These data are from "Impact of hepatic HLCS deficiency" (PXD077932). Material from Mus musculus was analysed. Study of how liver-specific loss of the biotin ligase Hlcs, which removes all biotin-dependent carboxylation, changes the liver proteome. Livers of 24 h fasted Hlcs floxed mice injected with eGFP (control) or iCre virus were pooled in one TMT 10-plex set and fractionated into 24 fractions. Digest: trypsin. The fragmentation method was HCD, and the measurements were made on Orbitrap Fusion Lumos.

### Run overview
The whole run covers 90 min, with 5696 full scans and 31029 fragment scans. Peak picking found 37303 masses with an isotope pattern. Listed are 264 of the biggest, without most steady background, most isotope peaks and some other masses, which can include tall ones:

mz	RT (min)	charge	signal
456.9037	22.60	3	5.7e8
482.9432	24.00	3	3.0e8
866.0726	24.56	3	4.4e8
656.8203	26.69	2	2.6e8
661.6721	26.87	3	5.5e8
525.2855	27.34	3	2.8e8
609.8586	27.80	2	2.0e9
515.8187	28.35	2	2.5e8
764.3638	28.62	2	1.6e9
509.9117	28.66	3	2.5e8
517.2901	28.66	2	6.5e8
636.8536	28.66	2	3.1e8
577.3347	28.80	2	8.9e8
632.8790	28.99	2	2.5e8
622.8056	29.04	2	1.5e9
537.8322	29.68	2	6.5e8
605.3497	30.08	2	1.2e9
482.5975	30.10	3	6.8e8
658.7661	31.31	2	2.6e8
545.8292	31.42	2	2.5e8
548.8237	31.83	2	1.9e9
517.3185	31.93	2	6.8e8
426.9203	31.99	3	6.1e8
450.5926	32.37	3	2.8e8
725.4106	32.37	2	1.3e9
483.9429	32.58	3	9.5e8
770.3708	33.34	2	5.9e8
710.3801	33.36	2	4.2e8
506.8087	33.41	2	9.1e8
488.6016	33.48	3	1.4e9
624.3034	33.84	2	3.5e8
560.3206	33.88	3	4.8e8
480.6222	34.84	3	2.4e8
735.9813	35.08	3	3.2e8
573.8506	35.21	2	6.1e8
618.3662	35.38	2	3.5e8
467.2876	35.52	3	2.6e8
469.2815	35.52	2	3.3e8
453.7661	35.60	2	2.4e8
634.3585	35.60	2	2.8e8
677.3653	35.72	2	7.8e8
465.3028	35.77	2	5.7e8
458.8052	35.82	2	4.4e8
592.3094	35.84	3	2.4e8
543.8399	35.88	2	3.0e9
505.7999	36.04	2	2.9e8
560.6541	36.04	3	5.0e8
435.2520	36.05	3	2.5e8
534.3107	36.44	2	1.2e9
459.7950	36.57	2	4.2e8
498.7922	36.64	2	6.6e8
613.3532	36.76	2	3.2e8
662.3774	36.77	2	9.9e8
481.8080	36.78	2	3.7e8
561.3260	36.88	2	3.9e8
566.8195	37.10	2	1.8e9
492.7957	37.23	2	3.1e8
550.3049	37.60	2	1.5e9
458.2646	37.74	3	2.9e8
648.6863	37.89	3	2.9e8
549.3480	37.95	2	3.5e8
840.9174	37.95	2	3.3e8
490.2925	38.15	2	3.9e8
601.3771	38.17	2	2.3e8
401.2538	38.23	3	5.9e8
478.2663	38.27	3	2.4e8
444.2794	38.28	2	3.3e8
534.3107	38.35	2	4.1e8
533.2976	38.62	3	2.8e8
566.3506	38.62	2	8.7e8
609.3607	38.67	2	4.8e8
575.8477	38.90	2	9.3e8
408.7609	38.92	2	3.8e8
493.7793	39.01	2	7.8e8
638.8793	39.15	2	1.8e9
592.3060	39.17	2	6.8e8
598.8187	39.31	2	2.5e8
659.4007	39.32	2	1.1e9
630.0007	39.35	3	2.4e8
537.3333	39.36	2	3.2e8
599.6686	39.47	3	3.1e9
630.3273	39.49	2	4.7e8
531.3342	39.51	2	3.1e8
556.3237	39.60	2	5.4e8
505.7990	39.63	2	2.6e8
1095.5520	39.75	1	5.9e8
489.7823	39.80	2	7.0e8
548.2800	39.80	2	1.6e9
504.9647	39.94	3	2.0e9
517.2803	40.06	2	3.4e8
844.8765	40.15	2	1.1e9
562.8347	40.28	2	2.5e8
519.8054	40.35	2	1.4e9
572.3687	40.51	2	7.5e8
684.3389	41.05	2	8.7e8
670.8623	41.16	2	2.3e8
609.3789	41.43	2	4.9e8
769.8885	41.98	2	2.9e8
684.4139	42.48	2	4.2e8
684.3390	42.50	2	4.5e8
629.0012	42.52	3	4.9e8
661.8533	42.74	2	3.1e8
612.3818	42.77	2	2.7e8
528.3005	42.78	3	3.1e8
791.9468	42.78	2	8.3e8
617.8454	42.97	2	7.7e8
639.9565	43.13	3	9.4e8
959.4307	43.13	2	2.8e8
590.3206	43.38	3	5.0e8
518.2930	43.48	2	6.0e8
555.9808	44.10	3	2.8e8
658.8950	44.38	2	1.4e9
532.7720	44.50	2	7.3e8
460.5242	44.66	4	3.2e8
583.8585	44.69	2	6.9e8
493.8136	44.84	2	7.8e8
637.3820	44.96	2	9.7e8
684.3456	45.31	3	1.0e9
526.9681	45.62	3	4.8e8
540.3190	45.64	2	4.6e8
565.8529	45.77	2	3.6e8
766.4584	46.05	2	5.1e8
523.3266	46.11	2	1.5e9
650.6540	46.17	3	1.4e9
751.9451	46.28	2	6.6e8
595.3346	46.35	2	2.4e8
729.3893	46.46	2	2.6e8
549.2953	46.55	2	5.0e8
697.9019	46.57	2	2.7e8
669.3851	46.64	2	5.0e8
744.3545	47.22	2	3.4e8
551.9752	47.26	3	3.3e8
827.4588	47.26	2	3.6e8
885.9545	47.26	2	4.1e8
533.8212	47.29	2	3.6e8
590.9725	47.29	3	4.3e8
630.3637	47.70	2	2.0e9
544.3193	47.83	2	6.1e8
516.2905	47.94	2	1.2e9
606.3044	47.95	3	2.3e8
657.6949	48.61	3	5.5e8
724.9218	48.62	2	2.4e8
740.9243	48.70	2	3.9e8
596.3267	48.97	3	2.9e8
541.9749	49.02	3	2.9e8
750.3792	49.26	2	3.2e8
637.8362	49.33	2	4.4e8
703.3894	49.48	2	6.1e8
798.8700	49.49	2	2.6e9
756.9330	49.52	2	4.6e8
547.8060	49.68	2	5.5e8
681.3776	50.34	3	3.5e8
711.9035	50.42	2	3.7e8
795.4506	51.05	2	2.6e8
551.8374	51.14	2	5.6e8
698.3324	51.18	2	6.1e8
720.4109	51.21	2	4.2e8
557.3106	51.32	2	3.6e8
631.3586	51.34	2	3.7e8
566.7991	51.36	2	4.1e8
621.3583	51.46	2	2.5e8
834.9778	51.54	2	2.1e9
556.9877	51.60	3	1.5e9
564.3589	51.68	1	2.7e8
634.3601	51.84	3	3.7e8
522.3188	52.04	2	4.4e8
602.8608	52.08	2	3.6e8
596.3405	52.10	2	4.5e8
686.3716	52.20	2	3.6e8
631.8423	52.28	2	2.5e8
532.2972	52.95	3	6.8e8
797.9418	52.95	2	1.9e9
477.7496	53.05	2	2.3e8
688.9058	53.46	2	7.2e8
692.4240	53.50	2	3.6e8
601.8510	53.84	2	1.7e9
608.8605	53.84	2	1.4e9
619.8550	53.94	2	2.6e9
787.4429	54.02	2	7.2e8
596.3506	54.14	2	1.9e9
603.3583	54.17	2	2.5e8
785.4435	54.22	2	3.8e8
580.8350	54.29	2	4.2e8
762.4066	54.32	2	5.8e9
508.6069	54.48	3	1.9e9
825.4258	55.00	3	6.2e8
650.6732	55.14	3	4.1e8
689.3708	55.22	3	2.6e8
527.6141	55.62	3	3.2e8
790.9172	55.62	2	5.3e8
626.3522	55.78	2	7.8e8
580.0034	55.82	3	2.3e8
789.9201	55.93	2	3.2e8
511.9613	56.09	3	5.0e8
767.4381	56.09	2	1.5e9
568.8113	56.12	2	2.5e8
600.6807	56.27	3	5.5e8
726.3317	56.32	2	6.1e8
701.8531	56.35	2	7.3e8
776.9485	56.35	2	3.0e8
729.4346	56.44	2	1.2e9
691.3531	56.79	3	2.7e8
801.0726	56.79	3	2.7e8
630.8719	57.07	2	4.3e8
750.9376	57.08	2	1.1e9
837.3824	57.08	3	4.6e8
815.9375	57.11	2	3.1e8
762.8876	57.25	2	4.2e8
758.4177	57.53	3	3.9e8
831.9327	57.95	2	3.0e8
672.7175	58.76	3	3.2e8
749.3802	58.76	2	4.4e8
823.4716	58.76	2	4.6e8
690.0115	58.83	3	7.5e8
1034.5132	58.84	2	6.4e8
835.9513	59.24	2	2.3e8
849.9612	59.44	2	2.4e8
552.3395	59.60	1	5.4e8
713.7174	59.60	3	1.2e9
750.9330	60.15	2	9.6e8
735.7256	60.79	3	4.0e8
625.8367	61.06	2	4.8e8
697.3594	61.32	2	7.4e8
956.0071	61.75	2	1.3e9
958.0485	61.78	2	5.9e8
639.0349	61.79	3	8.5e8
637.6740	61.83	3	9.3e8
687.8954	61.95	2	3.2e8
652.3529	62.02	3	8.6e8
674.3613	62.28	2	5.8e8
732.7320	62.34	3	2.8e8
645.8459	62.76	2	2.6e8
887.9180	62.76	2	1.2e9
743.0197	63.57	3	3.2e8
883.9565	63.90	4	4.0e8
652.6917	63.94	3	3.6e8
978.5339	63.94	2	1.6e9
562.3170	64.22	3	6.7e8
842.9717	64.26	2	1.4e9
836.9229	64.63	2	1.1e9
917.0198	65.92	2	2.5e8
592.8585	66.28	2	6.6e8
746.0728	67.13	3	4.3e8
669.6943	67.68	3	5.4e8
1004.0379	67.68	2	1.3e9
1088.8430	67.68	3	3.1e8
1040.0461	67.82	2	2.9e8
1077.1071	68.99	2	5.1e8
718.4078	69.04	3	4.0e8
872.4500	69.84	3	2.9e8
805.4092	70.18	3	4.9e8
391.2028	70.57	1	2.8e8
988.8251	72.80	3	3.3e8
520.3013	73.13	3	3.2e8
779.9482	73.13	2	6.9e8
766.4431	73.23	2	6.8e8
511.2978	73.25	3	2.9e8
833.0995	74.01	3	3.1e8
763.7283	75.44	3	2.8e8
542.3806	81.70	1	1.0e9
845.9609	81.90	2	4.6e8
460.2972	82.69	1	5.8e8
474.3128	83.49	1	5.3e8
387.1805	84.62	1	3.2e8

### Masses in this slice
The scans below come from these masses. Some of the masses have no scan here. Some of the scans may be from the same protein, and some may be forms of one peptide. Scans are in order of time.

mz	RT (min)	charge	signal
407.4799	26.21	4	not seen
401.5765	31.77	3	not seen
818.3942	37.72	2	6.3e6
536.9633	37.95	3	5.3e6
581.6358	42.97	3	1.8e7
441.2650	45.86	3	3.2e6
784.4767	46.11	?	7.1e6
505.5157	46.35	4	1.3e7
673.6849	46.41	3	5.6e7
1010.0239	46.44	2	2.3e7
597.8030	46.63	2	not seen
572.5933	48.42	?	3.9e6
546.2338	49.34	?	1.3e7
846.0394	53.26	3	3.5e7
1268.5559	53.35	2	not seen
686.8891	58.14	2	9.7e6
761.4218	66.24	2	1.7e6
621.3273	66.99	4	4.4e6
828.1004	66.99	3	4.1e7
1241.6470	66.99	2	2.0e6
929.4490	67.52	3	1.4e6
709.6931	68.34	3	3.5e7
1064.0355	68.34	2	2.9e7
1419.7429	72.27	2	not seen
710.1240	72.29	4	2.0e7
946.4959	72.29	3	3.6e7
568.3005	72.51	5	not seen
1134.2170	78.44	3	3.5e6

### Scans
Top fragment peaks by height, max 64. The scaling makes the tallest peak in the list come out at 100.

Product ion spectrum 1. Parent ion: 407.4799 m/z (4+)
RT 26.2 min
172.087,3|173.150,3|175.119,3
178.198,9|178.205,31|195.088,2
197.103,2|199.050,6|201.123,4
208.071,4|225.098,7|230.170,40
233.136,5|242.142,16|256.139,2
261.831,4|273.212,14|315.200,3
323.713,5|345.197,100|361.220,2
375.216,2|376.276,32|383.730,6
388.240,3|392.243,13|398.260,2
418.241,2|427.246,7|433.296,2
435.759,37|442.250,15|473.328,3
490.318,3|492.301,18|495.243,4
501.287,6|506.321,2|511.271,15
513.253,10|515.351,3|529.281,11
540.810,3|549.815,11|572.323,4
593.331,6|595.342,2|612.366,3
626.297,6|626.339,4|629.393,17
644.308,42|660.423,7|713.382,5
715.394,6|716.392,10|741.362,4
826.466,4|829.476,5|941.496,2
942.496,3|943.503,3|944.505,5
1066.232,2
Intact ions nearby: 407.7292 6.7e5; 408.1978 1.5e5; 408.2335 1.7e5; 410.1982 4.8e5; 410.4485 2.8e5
Candidate: [+229.1629]-DPSDLSHNRK[+229.1629], 99%
Fragment matches: [(376.276, "y1"), (323.713, "y3^2"), (392.243, "y4^2"), (261.831, "y4^3"), (435.759, "y5^2"), (492.301, "y6^2"), (549.815, "y7^2"), (593.331, "y8^2"), (345.197, "b1"), (442.250, "b2"), (529.281, "b3"), (644.308, "b4"), (515.351, "y2-17"), (629.393, "y3-17"), (315.200, "y3-17^2"), (383.730, "y4-17^2"), (427.246, "y5-17^2"), (540.810, "y7-18^2"), (511.271, "b3-18"), (626.297, "b4-18"), (501.287, "a3"), (197.103, "int(SH-28)"), (201.123, "int(LS)"), (225.098, "int(SH)"), (495.243, "int(SHNR)"), (230.170, "tag ion")]

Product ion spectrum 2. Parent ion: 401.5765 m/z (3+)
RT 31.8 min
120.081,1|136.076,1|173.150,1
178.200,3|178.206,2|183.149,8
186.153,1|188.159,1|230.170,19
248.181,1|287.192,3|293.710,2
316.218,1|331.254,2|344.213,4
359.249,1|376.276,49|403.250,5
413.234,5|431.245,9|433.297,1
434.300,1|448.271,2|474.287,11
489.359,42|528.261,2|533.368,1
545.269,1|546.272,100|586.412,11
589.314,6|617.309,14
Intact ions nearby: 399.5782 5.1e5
Candidate: [+229.1629]-GGSDAPLK[+229.1629], 99%
Fragment matches: [(376.276, "y1"), (489.359, "y2"), (586.412, "y3"), (293.710, "y3^2"), (287.192, "b1"), (344.213, "b2"), (431.245, "b3"), (546.272, "b4"), (617.309, "b5"), (359.249, "y1-17"), (413.234, "b3-18"), (528.261, "b4-18"), (316.218, "a2"), (403.250, "a3"), (589.314, "a5"), (230.170, "tag ion")]

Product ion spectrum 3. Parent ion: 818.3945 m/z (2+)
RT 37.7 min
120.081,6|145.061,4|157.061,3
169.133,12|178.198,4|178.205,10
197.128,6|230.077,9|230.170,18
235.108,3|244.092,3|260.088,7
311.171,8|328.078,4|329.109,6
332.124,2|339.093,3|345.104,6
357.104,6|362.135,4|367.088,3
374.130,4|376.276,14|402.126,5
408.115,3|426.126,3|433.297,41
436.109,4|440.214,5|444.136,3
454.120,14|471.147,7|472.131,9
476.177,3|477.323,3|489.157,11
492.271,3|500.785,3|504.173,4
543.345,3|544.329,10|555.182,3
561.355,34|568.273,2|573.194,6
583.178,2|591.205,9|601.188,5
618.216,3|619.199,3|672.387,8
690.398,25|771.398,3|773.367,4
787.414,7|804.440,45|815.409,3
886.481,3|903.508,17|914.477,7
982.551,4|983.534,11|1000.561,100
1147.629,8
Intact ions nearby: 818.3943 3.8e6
Candidate: SGDNDFPVNEQGK[+229.1629], 99%
Fragment matches: [(376.276, "y1"), (433.297, "y2"), (561.355, "y3"), (690.398, "y4"), (804.440, "y5"), (903.508, "y6"), (1000.561, "y7"), (500.785, "y7^2"), (1147.629, "y8"), (145.061, "b2"), (260.088, "b3"), (374.130, "b4"), (489.157, "b5"), (543.345, "y3-18"), (544.329, "y3-17"), (672.387, "y4-18"), (787.414, "y5-17"), (886.481, "y6-17"), (982.551, "y7-18"), (983.534, "y7-17"), (492.271, "y7-17^2"), (357.104, "b4-17"), (471.147, "b5-18"), (472.131, "b5-17"), (618.216, "b6-18"), (619.199, "b6-17"), (169.133, "int(PV-28)"), (197.128, "int(PV)"), (230.077, "int(DN)"), (244.092, "int(NE)"), (311.171, "int(PVN)"), (345.104, "int(DND)"), (402.126, "int(GDND)"), (440.214, "int(PVNE)"), (568.273, "int(PVNEQ)"), (120.081, "imm(F)"), (230.170, "tag ion")]

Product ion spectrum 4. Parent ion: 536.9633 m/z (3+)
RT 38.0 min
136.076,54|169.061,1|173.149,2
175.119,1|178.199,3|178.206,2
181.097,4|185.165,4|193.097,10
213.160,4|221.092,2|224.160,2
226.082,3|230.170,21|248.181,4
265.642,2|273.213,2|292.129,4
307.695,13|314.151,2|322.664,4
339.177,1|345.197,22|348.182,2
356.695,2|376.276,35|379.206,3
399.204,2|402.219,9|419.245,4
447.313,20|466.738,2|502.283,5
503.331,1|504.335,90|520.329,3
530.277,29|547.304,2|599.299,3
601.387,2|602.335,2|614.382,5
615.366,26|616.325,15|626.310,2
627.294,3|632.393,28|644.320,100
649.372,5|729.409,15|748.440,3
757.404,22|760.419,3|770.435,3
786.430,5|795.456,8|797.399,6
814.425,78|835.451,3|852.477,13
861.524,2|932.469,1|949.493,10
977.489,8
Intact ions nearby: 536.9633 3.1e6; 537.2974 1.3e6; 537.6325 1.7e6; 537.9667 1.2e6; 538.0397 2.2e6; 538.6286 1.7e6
Candidate: [+229.1629]-DRLAQSDM[+15.9949]AK[+229.1629], 85%
Fragment matches: [(376.276, "y1"), (447.313, "y2"), (224.160, "y2^2"), (345.197, "b1"), (614.382, "b3"), (307.695, "b3^2"), (977.489, "y7-18"), (230.170, "tag ion")]

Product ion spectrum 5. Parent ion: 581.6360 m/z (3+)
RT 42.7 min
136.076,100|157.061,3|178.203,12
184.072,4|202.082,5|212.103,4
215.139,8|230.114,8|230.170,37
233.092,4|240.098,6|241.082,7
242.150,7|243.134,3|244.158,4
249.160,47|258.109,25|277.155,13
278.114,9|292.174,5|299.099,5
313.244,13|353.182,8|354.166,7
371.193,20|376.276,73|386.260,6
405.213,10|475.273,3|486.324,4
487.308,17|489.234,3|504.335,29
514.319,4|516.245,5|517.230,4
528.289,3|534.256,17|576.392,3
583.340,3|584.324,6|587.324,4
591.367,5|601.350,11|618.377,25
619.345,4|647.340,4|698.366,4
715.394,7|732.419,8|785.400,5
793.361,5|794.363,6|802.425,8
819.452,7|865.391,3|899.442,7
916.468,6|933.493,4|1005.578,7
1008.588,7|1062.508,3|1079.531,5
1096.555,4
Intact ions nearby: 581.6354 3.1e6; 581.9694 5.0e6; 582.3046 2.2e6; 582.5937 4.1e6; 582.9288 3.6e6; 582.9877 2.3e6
Candidate: YLQEIYNSNNQK[+229.1629], 99%
Fragment matches: [(376.276, "y1"), (504.335, "y2"), (618.377, "y3"), (732.419, "y4"), (819.452, "y5"), (933.493, "y6"), (1096.555, "y7"), (277.155, "b2"), (405.213, "b3"), (534.256, "b4"), (647.340, "b5"), (486.324, "y2-18"), (487.308, "y2-17"), (244.158, "y2-17^2"), (601.350, "y3-17"), (715.394, "y4-17"), (802.425, "y5-17"), (916.468, "y6-17"), (1079.531, "y7-17"), (516.245, "b4-18"), (517.230, "b4-17"), (249.160, "a2"), (619.345, "a5"), (184.072, "int(NS-18)"), (202.082, "int(NS)"), (215.139, "int(EI-28)"), (230.114, "int(QE-28)"), (240.098, "int(QE-18)"), (242.150, "int(LQ)"), (243.134, "int(EI)"), (258.109, "int(QE)"), (278.114, "int(YN)"), (353.182, "int(LQE-18)"), (371.193, "int(LQE)"), (136.076, "imm(Y)"), (230.170, "tag ion")]

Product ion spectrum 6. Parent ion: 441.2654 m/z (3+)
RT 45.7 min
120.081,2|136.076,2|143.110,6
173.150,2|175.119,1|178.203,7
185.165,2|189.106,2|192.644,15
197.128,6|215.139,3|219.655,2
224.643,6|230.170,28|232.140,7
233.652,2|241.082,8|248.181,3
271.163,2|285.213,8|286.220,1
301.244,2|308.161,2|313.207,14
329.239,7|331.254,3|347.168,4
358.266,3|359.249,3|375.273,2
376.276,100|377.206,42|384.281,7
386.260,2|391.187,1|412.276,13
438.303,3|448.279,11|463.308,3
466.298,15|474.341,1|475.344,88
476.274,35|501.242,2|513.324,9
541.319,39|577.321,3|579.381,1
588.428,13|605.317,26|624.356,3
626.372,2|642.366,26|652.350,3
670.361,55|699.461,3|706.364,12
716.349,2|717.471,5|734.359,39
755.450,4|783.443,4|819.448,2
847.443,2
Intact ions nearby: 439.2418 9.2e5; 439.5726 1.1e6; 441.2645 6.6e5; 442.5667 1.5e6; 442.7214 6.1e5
Candidate: [+229.1629]-M[+15.9949]VEEIVK[+229.1629], 99%
Fragment matches: [(376.276, "y1"), (475.344, "y2"), (588.428, "y3"), (717.471, "y4"), (377.206, "b1"), (476.274, "b2"), (605.317, "b3"), (734.359, "b4"), (847.443, "b5"), (358.266, "y1-18"), (359.249, "y1-17"), (699.461, "y4-18"), (412.276, "b2-64"), (541.319, "b3-64"), (670.361, "b4-64"), (716.349, "b4-18"), (783.443, "b5-64"), (448.279, "a2"), (577.321, "a3"), (706.364, "a4"), (819.448, "a5"), (230.170, "tag ion")]

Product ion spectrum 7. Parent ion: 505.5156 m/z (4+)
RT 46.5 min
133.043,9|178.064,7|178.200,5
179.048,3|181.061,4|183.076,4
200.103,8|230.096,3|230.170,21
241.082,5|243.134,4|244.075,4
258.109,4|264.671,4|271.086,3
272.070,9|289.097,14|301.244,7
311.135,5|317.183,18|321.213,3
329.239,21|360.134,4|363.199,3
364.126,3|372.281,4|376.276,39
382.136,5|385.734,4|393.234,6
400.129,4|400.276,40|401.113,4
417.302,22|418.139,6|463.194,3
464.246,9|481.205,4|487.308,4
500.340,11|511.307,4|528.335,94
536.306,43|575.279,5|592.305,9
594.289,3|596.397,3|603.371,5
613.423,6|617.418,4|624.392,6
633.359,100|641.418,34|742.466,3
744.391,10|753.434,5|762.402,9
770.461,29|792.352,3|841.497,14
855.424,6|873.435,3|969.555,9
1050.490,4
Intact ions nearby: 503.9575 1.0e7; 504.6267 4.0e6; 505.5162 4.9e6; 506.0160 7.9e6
Candidate: [+229.1629]-VAQLEAQC[+57.0215]QEPC[+57.0215]K[+229.1629], 99%
Fragment matches: [(376.276, "y1"), (536.306, "y2"), (633.359, "y3"), (317.183, "y3^2"), (762.402, "y4"), (1050.490, "y6"), (329.239, "b1"), (400.276, "b2"), (528.335, "b3"), (641.418, "b4"), (770.461, "b5"), (841.497, "b6"), (969.555, "b7"), (744.391, "y4-18"), (873.435, "y5-17"), (511.307, "b3-17"), (624.392, "b4-17"), (753.434, "b5-17"), (301.244, "a1"), (372.281, "a2"), (500.340, "a3"), (613.423, "a4"), (742.466, "a5"), (200.103, "int(AQ)"), (243.134, "int(LE)"), (258.109, "int(QE)"), (289.097, "int(QC[+57.0215])"), (360.134, "int(AQC[+57.0215])"), (400.129, "int(C[+57.0215]QE-18)"), (418.139, "int(C[+57.0215]QE)"), (133.043, "imm(C(cam))"), (230.170, "tag ion")]

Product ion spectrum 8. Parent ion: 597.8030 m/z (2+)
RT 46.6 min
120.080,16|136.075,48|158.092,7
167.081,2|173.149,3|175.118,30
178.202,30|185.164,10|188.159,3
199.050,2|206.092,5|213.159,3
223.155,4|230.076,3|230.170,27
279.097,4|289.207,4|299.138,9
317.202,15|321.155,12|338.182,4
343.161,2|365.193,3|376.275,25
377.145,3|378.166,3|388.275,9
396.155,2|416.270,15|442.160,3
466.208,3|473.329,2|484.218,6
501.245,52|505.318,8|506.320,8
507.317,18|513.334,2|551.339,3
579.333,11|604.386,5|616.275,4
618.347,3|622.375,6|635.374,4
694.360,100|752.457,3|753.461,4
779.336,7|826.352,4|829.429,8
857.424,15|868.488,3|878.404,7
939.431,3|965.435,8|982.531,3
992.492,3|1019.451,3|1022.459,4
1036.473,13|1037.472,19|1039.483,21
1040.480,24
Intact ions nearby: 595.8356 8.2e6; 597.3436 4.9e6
Candidate: [+229.1629]-SVYDYYR, 99%
Fragment matches: [(175.118, "y1"), (338.182, "y2"), (501.245, "y3"), (616.275, "y4"), (779.336, "y5"), (878.404, "y6"), (317.202, "b1"), (416.270, "b2"), (579.333, "b3"), (694.360, "b4"), (857.424, "b5"), (158.092, "y1-17"), (321.155, "y2-17"), (484.218, "y3-17"), (289.207, "a1"), (388.275, "a2"), (551.339, "a3"), (829.429, "a5"), (279.097, "int(YD)"), (378.166, "int(VYD)"), (442.160, "int(YDY)"), (136.075, "imm(Y)"), (230.170, "tag ion")]

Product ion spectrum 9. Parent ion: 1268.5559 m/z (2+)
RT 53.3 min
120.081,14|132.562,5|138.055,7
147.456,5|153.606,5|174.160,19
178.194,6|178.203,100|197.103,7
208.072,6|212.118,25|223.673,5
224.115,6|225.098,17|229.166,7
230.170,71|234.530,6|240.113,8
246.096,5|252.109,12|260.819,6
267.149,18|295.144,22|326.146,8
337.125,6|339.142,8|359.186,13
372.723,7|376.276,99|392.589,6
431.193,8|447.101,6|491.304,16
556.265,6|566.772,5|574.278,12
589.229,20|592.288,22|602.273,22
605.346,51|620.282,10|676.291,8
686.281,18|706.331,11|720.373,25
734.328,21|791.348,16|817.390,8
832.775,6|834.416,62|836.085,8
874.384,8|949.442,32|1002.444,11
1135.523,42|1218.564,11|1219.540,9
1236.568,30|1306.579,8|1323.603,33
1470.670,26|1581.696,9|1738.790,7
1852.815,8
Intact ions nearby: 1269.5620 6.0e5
Candidate: FFTSHNGM[+15.9949]QFSTWDNDNDK[+229.1629], 99%
Fragment matches: [(376.276, "y1"), (491.304, "y2"), (605.346, "y3"), (720.373, "y4"), (834.416, "y5"), (949.442, "y6"), (1135.523, "y7"), (1236.568, "y8"), (1323.603, "y9"), (1470.670, "y10"), (295.144, "b2"), (620.282, "b5"), (734.328, "b6"), (791.348, "b7"), (817.390, "y5-17"), (1218.564, "y8-18"), (1219.540, "y8-17"), (1306.579, "y9-17"), (1581.696, "y11-17"), (1738.790, "y13-64"), (602.273, "b5-18"), (874.384, "b8-64"), (1002.444, "b9-64"), (267.149, "a2"), (592.288, "a5"), (706.331, "a6"), (197.103, "int(SH-28)"), (224.115, "int(HN-28)"), (225.098, "int(SH)"), (252.109, "int(HN)"), (326.146, "int(TSH)"), (339.142, "int(SHN)"), (120.081, "imm(F)"), (230.170, "tag ion")]

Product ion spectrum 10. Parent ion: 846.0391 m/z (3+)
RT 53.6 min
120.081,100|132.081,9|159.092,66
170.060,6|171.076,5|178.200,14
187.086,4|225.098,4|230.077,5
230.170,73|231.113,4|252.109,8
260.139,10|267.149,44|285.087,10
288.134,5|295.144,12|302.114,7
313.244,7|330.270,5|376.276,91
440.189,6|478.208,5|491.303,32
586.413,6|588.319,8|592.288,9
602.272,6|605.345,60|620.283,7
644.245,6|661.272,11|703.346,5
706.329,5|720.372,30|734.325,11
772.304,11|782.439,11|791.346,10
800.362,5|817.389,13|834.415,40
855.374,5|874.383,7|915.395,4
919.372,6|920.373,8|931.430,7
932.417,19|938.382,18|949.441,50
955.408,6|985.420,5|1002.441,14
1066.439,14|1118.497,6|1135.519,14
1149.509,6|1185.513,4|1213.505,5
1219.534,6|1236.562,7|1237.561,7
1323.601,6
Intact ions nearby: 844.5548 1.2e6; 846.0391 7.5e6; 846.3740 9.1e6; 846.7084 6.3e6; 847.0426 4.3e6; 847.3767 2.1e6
Same neutral mass as scan 9, in a different charge state and at about the same time. Recurring here: scan 9's y2, y3, y4, y5, y6, y7, y8 and y9.
Candidate: FFTSHNGM[+15.9949]QFSTWDNDNDK[+229.1629], 99%
Fragment matches: [(376.276, "y1"), (491.303, "y2"), (605.345, "y3"), (720.372, "y4"), (834.415, "y5"), (949.441, "y6"), (1135.519, "y7"), (1236.562, "y8"), (1323.601, "y9"), (295.144, "b2"), (620.283, "b5"), (734.325, "b6"), (791.346, "b7"), (938.382, "b8"), (1066.439, "b9"), (1213.505, "b10"), (588.319, "y3-17"), (703.346, "y4-17"), (817.389, "y5-17"), (931.430, "y6-18"), (932.417, "y6-17"), (1118.497, "y7-17"), (1219.534, "y8-17"), (602.272, "b5-18"), (874.383, "b8-64"), (920.373, "b8-18"), (1002.441, "b9-64"), (1149.509, "b10-64"), (267.149, "a2"), (592.288, "a5"), (706.329, "a6"), (1185.513, "a10"), (225.098, "int(SH)"), (230.077, "int(DN)"), (252.109, "int(HN)"), (260.139, "int(TW-28)"), (288.134, "int(TW)"), (302.114, "int(WD)"), (440.189, "int(TSHN)"), (120.081, "imm(F)"), (159.092, "imm(W)"), (230.170, "tag ion"), (1237.561, "y8 iso1")]

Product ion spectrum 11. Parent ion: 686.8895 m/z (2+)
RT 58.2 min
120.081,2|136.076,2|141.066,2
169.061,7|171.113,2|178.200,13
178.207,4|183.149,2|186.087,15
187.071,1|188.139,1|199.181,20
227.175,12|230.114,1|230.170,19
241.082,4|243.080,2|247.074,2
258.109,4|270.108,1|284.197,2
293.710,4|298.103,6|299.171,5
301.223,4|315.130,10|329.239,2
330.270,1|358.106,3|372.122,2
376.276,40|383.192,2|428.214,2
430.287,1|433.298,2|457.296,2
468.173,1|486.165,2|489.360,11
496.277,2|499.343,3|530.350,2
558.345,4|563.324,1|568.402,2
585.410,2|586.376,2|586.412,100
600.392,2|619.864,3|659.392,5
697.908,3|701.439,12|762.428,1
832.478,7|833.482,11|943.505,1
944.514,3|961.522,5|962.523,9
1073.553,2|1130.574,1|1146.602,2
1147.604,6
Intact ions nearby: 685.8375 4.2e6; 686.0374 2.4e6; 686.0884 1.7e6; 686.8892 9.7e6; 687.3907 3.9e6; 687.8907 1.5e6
Candidate: LLGQEMDPLK[+229.1629], 99%
Fragment matches: [(376.276, "y1"), (489.360, "y2"), (586.412, "y3"), (701.439, "y4"), (832.478, "y5"), (961.522, "y6"), (1146.602, "y8"), (227.175, "b2"), (284.197, "b3"), (568.402, "y3-18"), (943.505, "y6-18"), (199.181, "a2"), (171.113, "int(LG)"), (186.087, "int(GQ)"), (230.114, "int(QE-28)"), (247.074, "int(MD)"), (258.109, "int(QE)"), (299.171, "int(LGQ)"), (315.130, "int(GQE)"), (428.214, "int(LGQE)"), (230.170, "tag ion")]

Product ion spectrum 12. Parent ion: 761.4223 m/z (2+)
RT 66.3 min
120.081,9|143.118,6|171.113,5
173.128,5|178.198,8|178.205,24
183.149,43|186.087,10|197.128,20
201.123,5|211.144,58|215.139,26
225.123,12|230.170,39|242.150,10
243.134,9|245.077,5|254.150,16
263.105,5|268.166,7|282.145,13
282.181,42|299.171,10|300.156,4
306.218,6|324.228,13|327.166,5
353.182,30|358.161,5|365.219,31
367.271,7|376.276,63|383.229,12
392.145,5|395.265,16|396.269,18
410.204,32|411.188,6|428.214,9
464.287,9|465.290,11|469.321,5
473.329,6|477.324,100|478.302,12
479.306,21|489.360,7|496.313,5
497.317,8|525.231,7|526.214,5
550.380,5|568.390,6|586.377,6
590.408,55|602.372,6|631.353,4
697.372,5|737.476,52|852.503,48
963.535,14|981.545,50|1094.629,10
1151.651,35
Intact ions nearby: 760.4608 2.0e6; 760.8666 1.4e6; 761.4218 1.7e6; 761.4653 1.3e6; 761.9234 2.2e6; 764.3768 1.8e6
Candidate: ELQGLEDFITK[+229.1629], 99%
Fragment matches: [(376.276, "y1"), (477.324, "y2"), (590.408, "y3"), (737.476, "y4"), (852.503, "y5"), (981.545, "y6"), (1094.629, "y7"), (1151.651, "y8"), (243.134, "b2"), (428.214, "b4"), (963.535, "y6-18"), (631.353, "y9-18^2"), (225.123, "b2-18"), (353.182, "b3-18"), (410.204, "b4-18"), (411.188, "b4-17"), (215.139, "a2"), (143.118, "int(GL-28)"), (171.113, "int(GL)"), (186.087, "int(QG)"), (242.150, "int(LQ)"), (245.077, "int(ED)"), (263.105, "int(DF)"), (282.145, "int(GLE-18)"), (299.171, "int(LQG)"), (300.156, "int(GLE)"), (358.161, "int(LED)"), (392.145, "int(EDF)"), (120.081, "imm(F)"), (230.170, "tag ion")]

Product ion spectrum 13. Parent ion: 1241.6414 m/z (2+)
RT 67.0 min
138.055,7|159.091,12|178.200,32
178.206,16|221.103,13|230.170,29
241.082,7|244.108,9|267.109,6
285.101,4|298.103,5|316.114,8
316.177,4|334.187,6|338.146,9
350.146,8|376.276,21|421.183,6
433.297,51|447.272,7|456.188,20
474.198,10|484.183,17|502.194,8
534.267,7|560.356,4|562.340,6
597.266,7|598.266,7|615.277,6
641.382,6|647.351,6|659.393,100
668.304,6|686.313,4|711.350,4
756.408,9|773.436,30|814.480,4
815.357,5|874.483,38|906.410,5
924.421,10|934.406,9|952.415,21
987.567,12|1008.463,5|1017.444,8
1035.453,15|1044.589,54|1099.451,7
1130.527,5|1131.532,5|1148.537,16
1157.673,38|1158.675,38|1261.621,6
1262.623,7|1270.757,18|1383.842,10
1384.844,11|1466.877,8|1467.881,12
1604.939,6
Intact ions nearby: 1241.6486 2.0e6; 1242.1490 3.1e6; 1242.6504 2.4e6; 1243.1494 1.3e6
Candidate: EEGWLAEHM[+15.9949]LILGITNPEGK[+229.1629], 99%
Fragment matches: [(376.276, "y1"), (433.297, "y2"), (562.340, "y3"), (659.393, "y4"), (773.436, "y5"), (874.483, "y6"), (987.567, "y7"), (1044.589, "y8"), (1157.673, "y9"), (1270.757, "y10"), (1383.842, "y11"), (316.114, "b3"), (502.194, "b4"), (615.277, "b5"), (686.313, "b6"), (815.357, "b7"), (952.415, "b8"), (1099.451, "b9"), (641.382, "y4-18"), (756.408, "y5-17"), (1466.877, "y12-64"), (241.082, "b2-18"), (298.103, "b3-18"), (484.183, "b4-18"), (597.266, "b5-18"), (668.304, "b6-18"), (934.406, "b8-18"), (1035.453, "b9-64"), (1148.537, "b10-64"), (1261.621, "b11-64"), (474.198, "a4"), (924.421, "a8"), (244.108, "int(GW)"), (267.109, "int(EH)"), (285.101, "int(HM[+15.9949])"), (338.146, "int(AEH)"), (159.091, "imm(W)"), (230.170, "tag ion"), (1158.675, "y9 iso1"), (1262.623, "b11-64 iso1"), (1384.844, "y11 iso1"), (1467.881, "y12-64 iso1")]

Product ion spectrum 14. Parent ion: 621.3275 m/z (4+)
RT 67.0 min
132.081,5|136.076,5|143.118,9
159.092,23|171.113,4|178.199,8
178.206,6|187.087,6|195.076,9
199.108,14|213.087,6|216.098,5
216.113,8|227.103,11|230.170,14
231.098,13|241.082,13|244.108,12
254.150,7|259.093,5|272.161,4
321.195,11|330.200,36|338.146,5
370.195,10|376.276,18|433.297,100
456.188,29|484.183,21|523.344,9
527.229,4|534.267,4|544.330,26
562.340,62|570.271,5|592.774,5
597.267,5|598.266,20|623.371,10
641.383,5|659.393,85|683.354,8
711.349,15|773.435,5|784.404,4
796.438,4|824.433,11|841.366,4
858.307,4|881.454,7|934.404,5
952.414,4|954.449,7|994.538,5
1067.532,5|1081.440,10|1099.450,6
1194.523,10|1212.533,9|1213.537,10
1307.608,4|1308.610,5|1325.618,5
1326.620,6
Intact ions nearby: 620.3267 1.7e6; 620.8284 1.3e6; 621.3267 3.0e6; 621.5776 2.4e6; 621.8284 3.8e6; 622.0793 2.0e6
Same neutral mass as scan 13, in a different charge state and at about the same time. Recurring here: scan 13's b8, b9, y1, y2, y3, y4 and y5.
Candidate: EEGWLAEHM[+15.9949]LILGITNPEGK[+229.1629], 99%
Fragment matches: [(376.276, "y1"), (433.297, "y2"), (562.340, "y3"), (659.393, "y4"), (330.200, "y4^2"), (773.435, "y5"), (259.093, "b2"), (952.414, "b8"), (1099.450, "b9"), (1212.533, "b10"), (1325.618, "b11"), (544.330, "y3-18"), (641.383, "y4-18"), (321.195, "y4-18^2"), (241.082, "b2-18"), (484.183, "b4-18"), (597.267, "b5-18"), (934.404, "b8-18"), (1081.440, "b9-18"), (1194.523, "b10-18"), (1307.608, "b11-18"), (231.098, "a2"), (143.118, "int(LG-28)"), (171.113, "int(LG)"), (199.108, "int(PE-28)"), (216.098, "int(TN)"), (216.113, "int(GW-28)"), (227.103, "int(PE)"), (244.108, "int(GW)"), (254.150, "int(GIT-18)"), (272.161, "int(GIT)"), (338.146, "int(AEH)"), (527.229, "int(EHM[+15.9949]L)"), (159.092, "imm(W)"), (230.170, "tag ion"), (1213.537, "b10 iso1"), (1308.610, "b11-18 iso1"), (1326.620, "b11 iso1")]

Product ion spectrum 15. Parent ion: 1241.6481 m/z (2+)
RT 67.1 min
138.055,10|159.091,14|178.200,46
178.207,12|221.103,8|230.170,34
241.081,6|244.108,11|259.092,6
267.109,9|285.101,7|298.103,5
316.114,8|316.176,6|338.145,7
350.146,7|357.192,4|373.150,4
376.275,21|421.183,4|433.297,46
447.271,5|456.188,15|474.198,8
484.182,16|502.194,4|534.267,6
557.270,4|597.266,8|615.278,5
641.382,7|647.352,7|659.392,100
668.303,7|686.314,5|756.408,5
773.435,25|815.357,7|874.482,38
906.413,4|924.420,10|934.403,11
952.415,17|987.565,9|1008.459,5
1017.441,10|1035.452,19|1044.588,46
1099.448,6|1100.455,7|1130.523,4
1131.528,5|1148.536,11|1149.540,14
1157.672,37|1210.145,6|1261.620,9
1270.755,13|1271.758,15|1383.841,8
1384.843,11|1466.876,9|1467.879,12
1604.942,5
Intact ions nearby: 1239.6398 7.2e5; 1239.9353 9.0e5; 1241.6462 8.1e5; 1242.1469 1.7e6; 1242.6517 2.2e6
Same neutral mass as scan 14, in a different charge state and at about the same time. The peaks in common include scan 14's b2, b8, b9, y1, y2, y4 and y5.
Candidate: EEGWLAEHM[+15.9949]LILGITNPEGK[+229.1629], 99%
Fragment matches: [(376.275, "y1"), (433.297, "y2"), (659.392, "y4"), (773.435, "y5"), (874.482, "y6"), (987.565, "y7"), (1044.588, "y8"), (1157.672, "y9"), (1270.755, "y10"), (1383.841, "y11"), (259.092, "b2"), (316.114, "b3"), (502.194, "b4"), (615.278, "b5"), (686.314, "b6"), (815.357, "b7"), (952.415, "b8"), (1099.448, "b9"), (641.382, "y4-18"), (756.408, "y5-17"), (1466.876, "y12-64"), (241.081, "b2-18"), (298.103, "b3-18"), (484.182, "b4-18"), (597.266, "b5-18"), (668.303, "b6-18"), (934.403, "b8-18"), (1035.452, "b9-64"), (1148.536, "b10-64"), (1261.620, "b11-64"), (474.198, "a4"), (924.420, "a8"), (244.108, "int(GW)"), (267.109, "int(EH)"), (285.101, "int(HM[+15.9949])"), (338.145, "int(AEH)"), (357.192, "int(GWL)"), (373.150, "int(EGW)"), (159.091, "imm(W)"), (230.170, "tag ion"), (1100.455, "b9 iso1"), (1149.540, "b10-64 iso1"), (1271.758, "y10 iso1"), (1384.843, "y11 iso1"), (1467.879, "y12-64 iso1")]

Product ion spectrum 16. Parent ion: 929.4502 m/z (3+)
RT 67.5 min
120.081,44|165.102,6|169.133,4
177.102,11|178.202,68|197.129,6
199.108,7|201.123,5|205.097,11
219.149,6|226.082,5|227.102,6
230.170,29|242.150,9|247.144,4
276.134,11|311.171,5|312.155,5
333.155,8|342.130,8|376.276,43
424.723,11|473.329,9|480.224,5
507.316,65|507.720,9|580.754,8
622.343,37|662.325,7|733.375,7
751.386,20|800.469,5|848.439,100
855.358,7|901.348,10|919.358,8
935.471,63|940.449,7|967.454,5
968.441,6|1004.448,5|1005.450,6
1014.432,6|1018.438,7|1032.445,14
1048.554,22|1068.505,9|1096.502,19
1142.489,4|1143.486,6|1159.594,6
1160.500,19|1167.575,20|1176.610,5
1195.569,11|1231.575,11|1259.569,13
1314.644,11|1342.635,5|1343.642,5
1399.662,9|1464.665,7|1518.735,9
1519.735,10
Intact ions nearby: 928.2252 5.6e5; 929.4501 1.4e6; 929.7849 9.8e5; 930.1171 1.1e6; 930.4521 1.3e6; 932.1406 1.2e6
Candidate: ENEM[+15.9949]RENLQVFGFQLSPEDMK[+229.1629], 99%
Fragment matches: [(376.276, "y1"), (507.316, "y2"), (622.343, "y3"), (751.386, "y4"), (848.439, "y5"), (424.723, "y5^2"), (935.471, "y6"), (1048.554, "y7"), (1176.610, "y8"), (919.358, "b7"), (1032.445, "b8"), (1160.500, "b9"), (580.754, "b9^2"), (1259.569, "b10"), (733.375, "y4-18"), (1159.594, "y8-17"), (226.082, "b2-18"), (855.358, "b7-64"), (901.348, "b7-18"), (968.441, "b8-64"), (1014.432, "b8-18"), (507.720, "b8-18^2"), (1096.502, "b9-64"), (1142.489, "b9-18"), (1195.569, "b10-64"), (1342.635, "b11-64"), (1399.662, "b12-64"), (1004.448, "a8"), (1231.575, "a10"), (177.102, "int(FG-28)"), (199.108, "int(PE-28)"), (201.123, "int(LS)"), (205.097, "int(FG)"), (219.149, "int(VF-28)"), (227.102, "int(PE)"), (242.150, "int(LQ)"), (247.144, "int(VF)"), (276.134, "int(FQ)"), (333.155, "int(GFQ)"), (342.130, "int(PED)"), (480.224, "int(FGFQ)"), (120.081, "imm(F)"), (230.170, "tag ion"), (1005.450, "a8 iso1"), (1143.486, "b9-18 iso1"), (1343.642, "b11-64 iso1")]

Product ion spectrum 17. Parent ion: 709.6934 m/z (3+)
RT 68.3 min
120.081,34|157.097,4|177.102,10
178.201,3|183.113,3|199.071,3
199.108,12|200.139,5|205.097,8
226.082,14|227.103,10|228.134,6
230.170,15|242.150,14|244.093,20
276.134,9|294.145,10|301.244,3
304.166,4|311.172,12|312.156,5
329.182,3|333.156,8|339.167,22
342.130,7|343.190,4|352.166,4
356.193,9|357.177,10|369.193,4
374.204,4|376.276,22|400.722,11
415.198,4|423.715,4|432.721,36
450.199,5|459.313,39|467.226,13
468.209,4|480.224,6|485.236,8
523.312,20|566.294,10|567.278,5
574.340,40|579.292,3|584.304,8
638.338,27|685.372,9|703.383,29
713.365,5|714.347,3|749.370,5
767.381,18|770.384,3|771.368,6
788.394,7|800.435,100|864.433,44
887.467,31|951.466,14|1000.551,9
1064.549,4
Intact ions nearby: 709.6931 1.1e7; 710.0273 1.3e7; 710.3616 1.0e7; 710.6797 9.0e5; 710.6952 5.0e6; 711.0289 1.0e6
Candidate: ENLQVFGFQLSPEDM[+15.9949]K[+229.1629], 99%
Fragment matches: [(376.276, "y1"), (523.312, "y2"), (638.338, "y3"), (767.381, "y4"), (864.433, "y5"), (432.721, "y5^2"), (951.466, "y6"), (1064.549, "y7"), (244.093, "b2"), (357.177, "b3"), (485.236, "b4"), (584.304, "b5"), (788.394, "b7"), (459.313, "y2-64"), (574.340, "y3-64"), (703.383, "y4-64"), (749.370, "y4-18"), (800.435, "y5-64"), (400.722, "y5-64^2"), (423.715, "y5-18^2"), (887.467, "y6-64"), (1000.551, "y7-64"), (226.082, "b2-18"), (339.167, "b3-18"), (467.226, "b4-18"), (468.209, "b4-17"), (566.294, "b5-18"), (567.278, "b5-17"), (713.365, "b6-18"), (714.347, "b6-17"), (770.384, "b7-18"), (771.368, "b7-17"), (329.182, "a3"), (177.102, "int(FG-28)"), (199.108, "int(PE-28)"), (200.139, "int(NL-28)"), (205.097, "int(FG)"), (227.103, "int(PE)"), (228.134, "int(NL)"), (242.150, "int(LQ)"), (276.134, "int(FQ)"), (304.166, "int(VFG)"), (333.156, "int(GFQ)"), (342.130, "int(PED)"), (352.166, "int(FGF)"), (356.193, "int(NLQ)"), (480.224, "int(FGFQ)"), (120.081, "imm(F)"), (230.170, "tag ion")]

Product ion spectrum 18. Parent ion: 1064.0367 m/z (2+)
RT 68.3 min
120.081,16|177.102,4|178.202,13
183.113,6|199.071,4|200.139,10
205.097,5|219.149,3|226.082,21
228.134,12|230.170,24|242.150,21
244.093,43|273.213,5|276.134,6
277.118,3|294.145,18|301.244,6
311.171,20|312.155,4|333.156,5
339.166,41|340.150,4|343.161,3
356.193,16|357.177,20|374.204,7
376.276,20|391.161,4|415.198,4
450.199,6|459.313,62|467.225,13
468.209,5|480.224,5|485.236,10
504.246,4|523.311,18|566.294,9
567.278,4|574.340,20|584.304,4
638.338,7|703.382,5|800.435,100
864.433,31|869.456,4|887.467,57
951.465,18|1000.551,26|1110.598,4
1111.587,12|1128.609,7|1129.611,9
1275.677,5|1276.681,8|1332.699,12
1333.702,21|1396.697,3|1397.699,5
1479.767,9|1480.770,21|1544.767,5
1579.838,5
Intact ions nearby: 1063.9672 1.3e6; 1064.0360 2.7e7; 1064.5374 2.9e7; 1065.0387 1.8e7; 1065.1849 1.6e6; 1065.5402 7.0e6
The same neutral mass as scan 17, in a different charge state and at about the same time. The peaks in common include that scan's b3, b4, b5, y1, y2, y3, y5 and y6.
Candidate: ENLQVFGFQLSPEDM[+15.9949]K[+229.1629], 99%
Fragment matches: [(376.276, "y1"), (523.311, "y2"), (638.338, "y3"), (864.433, "y5"), (951.465, "y6"), (1396.697, "y10"), (244.093, "b2"), (357.177, "b3"), (485.236, "b4"), (584.304, "b5"), (459.313, "y2-64"), (574.340, "y3-64"), (703.382, "y4-64"), (800.435, "y5-64"), (887.467, "y6-64"), (1000.551, "y7-64"), (1128.609, "y8-64"), (1275.677, "y9-64"), (1332.699, "y10-64"), (1479.767, "y11-64"), (226.082, "b2-18"), (339.166, "b3-18"), (340.150, "b3-17"), (467.225, "b4-18"), (468.209, "b4-17"), (566.294, "b5-18"), (567.278, "b5-17"), (333.156, "int(GFQ)"), (356.193, "int(NLQ)"), (480.224, "int(FGFQ)"), (120.081, "imm(F)"), (230.170, "tag ion"), (1129.611, "y8-64 iso1"), (1397.699, "y10 iso1")]

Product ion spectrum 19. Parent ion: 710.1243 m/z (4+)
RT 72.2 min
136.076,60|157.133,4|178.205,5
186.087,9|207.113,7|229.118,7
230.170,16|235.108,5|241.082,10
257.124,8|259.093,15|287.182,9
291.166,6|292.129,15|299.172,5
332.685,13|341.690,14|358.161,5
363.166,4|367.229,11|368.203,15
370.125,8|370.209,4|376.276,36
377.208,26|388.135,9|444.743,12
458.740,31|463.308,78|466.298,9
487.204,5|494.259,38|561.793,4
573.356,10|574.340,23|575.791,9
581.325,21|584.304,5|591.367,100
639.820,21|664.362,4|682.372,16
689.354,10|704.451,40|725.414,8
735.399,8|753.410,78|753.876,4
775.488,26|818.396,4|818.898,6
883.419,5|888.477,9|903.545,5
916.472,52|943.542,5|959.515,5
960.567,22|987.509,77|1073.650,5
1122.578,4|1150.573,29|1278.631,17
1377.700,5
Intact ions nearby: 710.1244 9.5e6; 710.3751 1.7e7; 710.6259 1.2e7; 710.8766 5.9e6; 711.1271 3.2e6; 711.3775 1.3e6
Candidate: [+229.1629]-HVDTAYAYQVEEEIGQAIQSK[+229.1629], 99%
Fragment matches: [(376.276, "y1"), (463.308, "y2"), (591.367, "y3"), (704.451, "y4"), (775.488, "y5"), (903.545, "y6"), (960.567, "y7"), (1073.650, "y8"), (367.229, "b1"), (466.298, "b2"), (581.325, "b3"), (291.166, "b3^2"), (682.372, "b4"), (341.690, "b4^2"), (753.410, "b5"), (377.208, "b5^2"), (916.472, "b6"), (458.740, "b6^2"), (987.509, "b7"), (494.259, "b7^2"), (1150.573, "b8"), (575.791, "b8^2"), (1278.631, "b9"), (639.820, "b9^2"), (1377.700, "b10"), (689.354, "b10^2"), (753.876, "b11^2"), (818.396, "b12^2"), (573.356, "y3-18"), (574.340, "y3-17"), (287.182, "y3-18^2"), (943.542, "y7-17"), (664.362, "b4-18"), (332.685, "b4-18^2"), (735.399, "b5-18"), (368.203, "b5-18^2"), (725.414, "a5"), (888.477, "a6"), (959.515, "a7"), (1122.578, "a8"), (186.087, "int(GQ)"), (207.113, "int(AY-28)"), (229.118, "int(VE)"), (235.108, "int(AY)"), (241.082, "int(EE-18)"), (257.124, "int(GQA)"), (259.093, "int(EE)"), (292.129, "int(YQ)"), (299.172, "int(IGQ)"), (358.161, "int(VEE)"), (363.166, "int(AYQ)"), (370.125, "int(EEE-18)"), (370.209, "int(IGQA)"), (388.135, "int(EEE)"), (487.204, "int(VEEE)"), (136.076, "imm(Y)"), (230.170, "tag ion"), (818.898, "b12^2 iso1")]

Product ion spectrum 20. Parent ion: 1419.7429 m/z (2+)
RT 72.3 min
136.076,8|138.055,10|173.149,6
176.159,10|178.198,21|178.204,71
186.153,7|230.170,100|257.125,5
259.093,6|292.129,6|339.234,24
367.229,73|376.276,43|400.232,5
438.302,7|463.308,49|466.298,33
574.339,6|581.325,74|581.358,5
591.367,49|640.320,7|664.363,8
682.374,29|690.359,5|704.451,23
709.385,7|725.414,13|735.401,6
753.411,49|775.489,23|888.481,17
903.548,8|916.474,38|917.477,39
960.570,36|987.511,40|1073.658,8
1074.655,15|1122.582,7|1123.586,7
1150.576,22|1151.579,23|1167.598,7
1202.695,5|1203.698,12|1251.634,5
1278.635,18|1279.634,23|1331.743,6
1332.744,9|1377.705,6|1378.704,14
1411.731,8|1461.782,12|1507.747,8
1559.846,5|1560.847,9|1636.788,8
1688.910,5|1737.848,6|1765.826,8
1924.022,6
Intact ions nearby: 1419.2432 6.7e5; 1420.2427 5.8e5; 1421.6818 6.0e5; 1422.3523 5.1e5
Candidate: [+229.1629]-HVDTAYAYQVEEEIGQAIQSK[+229.1629] isolated at M+1, 98%
Fragment matches: [(376.276, "y1"), (463.308, "y2"), (591.367, "y3"), (704.451, "y4"), (775.489, "y5"), (903.548, "y6"), (960.570, "y7"), (1073.658, "y8"), (1202.695, "y9"), (1331.743, "y10"), (1559.846, "y12"), (367.229, "b1"), (466.298, "b2"), (581.325, "b3"), (682.374, "b4"), (753.411, "b5"), (916.474, "b6"), (987.511, "b7"), (1150.576, "b8"), (1278.635, "b9"), (1377.705, "b10"), (574.339, "y3-17"), (917.477, "y14-17^2"), (664.363, "b4-18"), (735.401, "b5-18"), (339.234, "a1"), (438.302, "a2"), (725.414, "a5"), (888.481, "a6"), (1122.582, "a8"), (257.125, "int(GQA)"), (259.093, "int(EE)"), (292.129, "int(YQ)"), (136.076, "imm(Y)"), (230.170, "tag ion"), (1074.655, "y8 iso1"), (1123.586, "a8 iso1"), (1151.579, "b8 iso1"), (1203.698, "y9 iso1"), (1279.634, "b9 iso1"), (1332.744, "y10 iso1"), (1378.704, "b10 iso1"), (1560.847, "y12 iso1")]

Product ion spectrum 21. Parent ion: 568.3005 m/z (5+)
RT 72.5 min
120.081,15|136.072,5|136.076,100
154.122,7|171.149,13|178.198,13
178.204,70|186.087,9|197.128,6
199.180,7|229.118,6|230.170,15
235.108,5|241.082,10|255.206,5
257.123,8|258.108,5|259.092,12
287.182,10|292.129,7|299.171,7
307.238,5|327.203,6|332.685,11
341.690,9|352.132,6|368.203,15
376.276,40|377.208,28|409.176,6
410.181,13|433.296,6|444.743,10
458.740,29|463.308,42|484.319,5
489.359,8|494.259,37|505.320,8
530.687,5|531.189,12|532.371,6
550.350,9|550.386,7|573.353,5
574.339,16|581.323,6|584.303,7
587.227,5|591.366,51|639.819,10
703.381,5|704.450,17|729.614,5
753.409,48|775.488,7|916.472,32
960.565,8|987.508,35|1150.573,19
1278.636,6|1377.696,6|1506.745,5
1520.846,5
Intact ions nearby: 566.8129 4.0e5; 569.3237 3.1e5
Same neutral mass as scan 19, in a different charge state and at about the same time. The peaks in common include scan 19's b9^2, b10, y1, y2, y3, y4, y5 and y7.
Candidate: [+229.1629]-HVDTAYAYQVEEEIGQAIQSK[+229.1629], 99%
Fragment matches: [(376.276, "y1"), (463.308, "y2"), (591.366, "y3"), (704.450, "y4"), (775.488, "y5"), (960.565, "y7"), (581.323, "b3"), (341.690, "b4^2"), (753.409, "b5"), (377.208, "b5^2"), (916.472, "b6"), (458.740, "b6^2"), (987.508, "b7"), (494.259, "b7^2"), (1150.573, "b8"), (1278.636, "b9"), (639.819, "b9^2"), (1377.696, "b10"), (1506.745, "b11"), (573.353, "y3-18"), (574.339, "y3-17"), (287.182, "y3-18^2"), (332.685, "b4-18^2"), (368.203, "b5-18^2"), (186.087, "int(GQ)"), (229.118, "int(VE)"), (235.108, "int(AY)"), (241.082, "int(EE-18)"), (257.123, "int(GQA)"), (259.092, "int(EE)"), (292.129, "int(YQ)"), (299.171, "int(IGQ)"), (136.076, "imm(Y)"), (230.170, "tag ion")]

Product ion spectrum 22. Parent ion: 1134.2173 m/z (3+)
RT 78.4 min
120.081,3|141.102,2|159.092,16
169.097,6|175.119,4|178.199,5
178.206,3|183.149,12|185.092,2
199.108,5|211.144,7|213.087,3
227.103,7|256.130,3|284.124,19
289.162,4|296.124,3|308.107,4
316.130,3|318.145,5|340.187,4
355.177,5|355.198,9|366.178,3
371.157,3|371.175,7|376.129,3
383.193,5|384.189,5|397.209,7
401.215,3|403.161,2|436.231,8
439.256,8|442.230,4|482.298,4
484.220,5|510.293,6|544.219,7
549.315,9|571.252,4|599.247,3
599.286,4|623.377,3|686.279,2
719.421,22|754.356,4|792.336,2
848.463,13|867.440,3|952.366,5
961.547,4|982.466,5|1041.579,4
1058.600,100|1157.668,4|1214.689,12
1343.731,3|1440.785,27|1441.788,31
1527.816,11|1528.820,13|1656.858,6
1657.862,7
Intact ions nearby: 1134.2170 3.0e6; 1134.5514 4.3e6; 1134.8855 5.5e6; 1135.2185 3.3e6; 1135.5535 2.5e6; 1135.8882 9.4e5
Candidate: FC[+57.0215]TPASQC[+57.0215]PIIDPAWESPEGVPIEGIIFGGR, 99%
Fragment matches: [(175.119, "y1"), (289.162, "y3"), (436.231, "y4"), (549.315, "y5"), (719.421, "y7"), (848.463, "y8"), (961.547, "y9"), (1058.600, "y10"), (1157.668, "y11"), (1214.689, "y12"), (1343.731, "y13"), (1440.785, "y14"), (1527.816, "y15"), (1656.858, "y16"), (308.107, "b2"), (792.336, "b7"), (952.366, "b8"), (1041.579, "y10-17"), (141.102, "int(PA-28)"), (169.097, "int(PA)"), (183.149, "int(PI-28)"), (185.092, "int(SP)"), (199.108, "int(TP)"), (211.144, "int(PI)"), (213.087, "int(DP)"), (227.103, "int(PE)"), (256.130, "int(PAS)"), (284.124, "int(DPA)"), (316.130, "int(WE)"), (340.187, "int(PIE)"), (355.177, "int(PAW)"), (371.157, "int(SPEG)"), (371.175, "int(C[+57.0215]PI)"), (376.129, "int(SQC[+57.0215])"), (383.193, "int(PEGV)"), (384.189, "int(PASQ)"), (397.209, "int(IDPA)"), (403.161, "int(WES)"), (439.256, "int(PIID)"), (484.220, "int(PAWE)"), (510.293, "int(PIEGI)"), (544.219, "int(PASQC[+57.0215])"), (571.252, "int(PAWES)"), (623.377, "int(PIEGII)"), (120.081, "imm(F)"), (159.092, "imm(W)"), (1441.788, "y14 iso1"), (1528.820, "y15 iso1"), (1657.862, "y16 iso1")]

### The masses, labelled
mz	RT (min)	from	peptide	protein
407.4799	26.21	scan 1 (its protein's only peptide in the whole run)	[+229.1629]-DPSDLSHNRK[+229.1629]	Eepd1 (rests on one peptide)
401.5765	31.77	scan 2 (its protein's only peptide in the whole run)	[+229.1629]-GGSDAPLK[+229.1629]	Idnk (rests on one peptide)
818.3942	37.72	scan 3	SGDNDFPVNEQGK[+229.1629]	Akr1c13
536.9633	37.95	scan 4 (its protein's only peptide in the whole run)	[+229.1629]-DRLAQSDM[+15.9949]AK[+229.1629]	Nup98 (rests on one peptide)
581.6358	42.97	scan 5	YLQEIYNSNNQK[+229.1629]	Fgg
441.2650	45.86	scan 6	[+229.1629]-M[+15.9949]VEEIVK[+229.1629]	Fgg
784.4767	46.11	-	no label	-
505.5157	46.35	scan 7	[+229.1629]-VAQLEAQC[+57.0215]QEPC[+57.0215]K[+229.1629]	Fgg
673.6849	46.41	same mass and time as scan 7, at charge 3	[+229.1629]-VAQLEAQC[+57.0215]QEPC[+57.0215]K[+229.1629]	Fgg
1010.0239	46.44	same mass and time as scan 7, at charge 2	[+229.1629]-VAQLEAQC[+57.0215]QEPC[+57.0215]K[+229.1629]	Fgg
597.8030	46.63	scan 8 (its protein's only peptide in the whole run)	[+229.1629]-SVYDYYR	Hao1 (rests on one peptide)
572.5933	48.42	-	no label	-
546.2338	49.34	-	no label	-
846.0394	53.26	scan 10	FFTSHNGM[+15.9949]QFSTWDNDNDK[+229.1629]	Fgg
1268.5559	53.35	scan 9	FFTSHNGM[+15.9949]QFSTWDNDNDK[+229.1629]	Fgg
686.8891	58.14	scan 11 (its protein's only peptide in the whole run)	LLGQEMDPLK[+229.1629]	Kyat1 (rests on one peptide)
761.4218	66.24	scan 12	ELQGLEDFITK[+229.1629]	Cyp2a4 (or a close relative)
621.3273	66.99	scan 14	EEGWLAEHM[+15.9949]LILGITNPEGK[+229.1629]	Pck1
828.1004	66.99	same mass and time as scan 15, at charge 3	EEGWLAEHM[+15.9949]LILGITNPEGK[+229.1629]	Pck1
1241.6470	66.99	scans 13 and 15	EEGWLAEHM[+15.9949]LILGITNPEGK[+229.1629]	Pck1
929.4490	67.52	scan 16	ENEM[+15.9949]RENLQVFGFQLSPEDMK[+229.1629]	Akr1c13
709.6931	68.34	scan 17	ENLQVFGFQLSPEDM[+15.9949]K[+229.1629]	Akr1c13
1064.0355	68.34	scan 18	ENLQVFGFQLSPEDM[+15.9949]K[+229.1629]	Akr1c13
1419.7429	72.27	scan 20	[+229.1629]-HVDTAYAYQVEEEIGQAIQSK[+229.1629] isolated at M+1	Akr1c13
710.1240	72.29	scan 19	[+229.1629]-HVDTAYAYQVEEEIGQAIQSK[+229.1629]	Akr1c13
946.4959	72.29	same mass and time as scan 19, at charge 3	[+229.1629]-HVDTAYAYQVEEEIGQAIQSK[+229.1629]	Akr1c13
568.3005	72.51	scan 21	[+229.1629]-HVDTAYAYQVEEEIGQAIQSK[+229.1629]	Akr1c13
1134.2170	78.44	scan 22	FC[+57.0215]TPASQC[+57.0215]PIIDPAWESPEGVPIEGIIFGGR	Pck1

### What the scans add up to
- Scans 3, 16, 17, 18, 19, 20 and 21: 4 peptides of Aldo-keto reductase family 1 member C13 (Akr1c13, Q8VC28). These scans cover residues 48-68, 124-136 and 274-294 of its 323 residues.
- Scans 5, 6, 7, 9 and 10: 4 peptides of Fibrinogen gamma chain (Fgg, Q8VCM7). These scans cover residues 114-120, 134-145, 153-165 and 328-346 of its 436 residues.
- Scans 13, 14, 15 and 22: 2 peptides of Phosphoenolpyruvate carboxykinase, cytosolic [GTP] (Pck1, Q9Z2V4). These scans cover residues 257-276 and 406-436 of its 622 residues.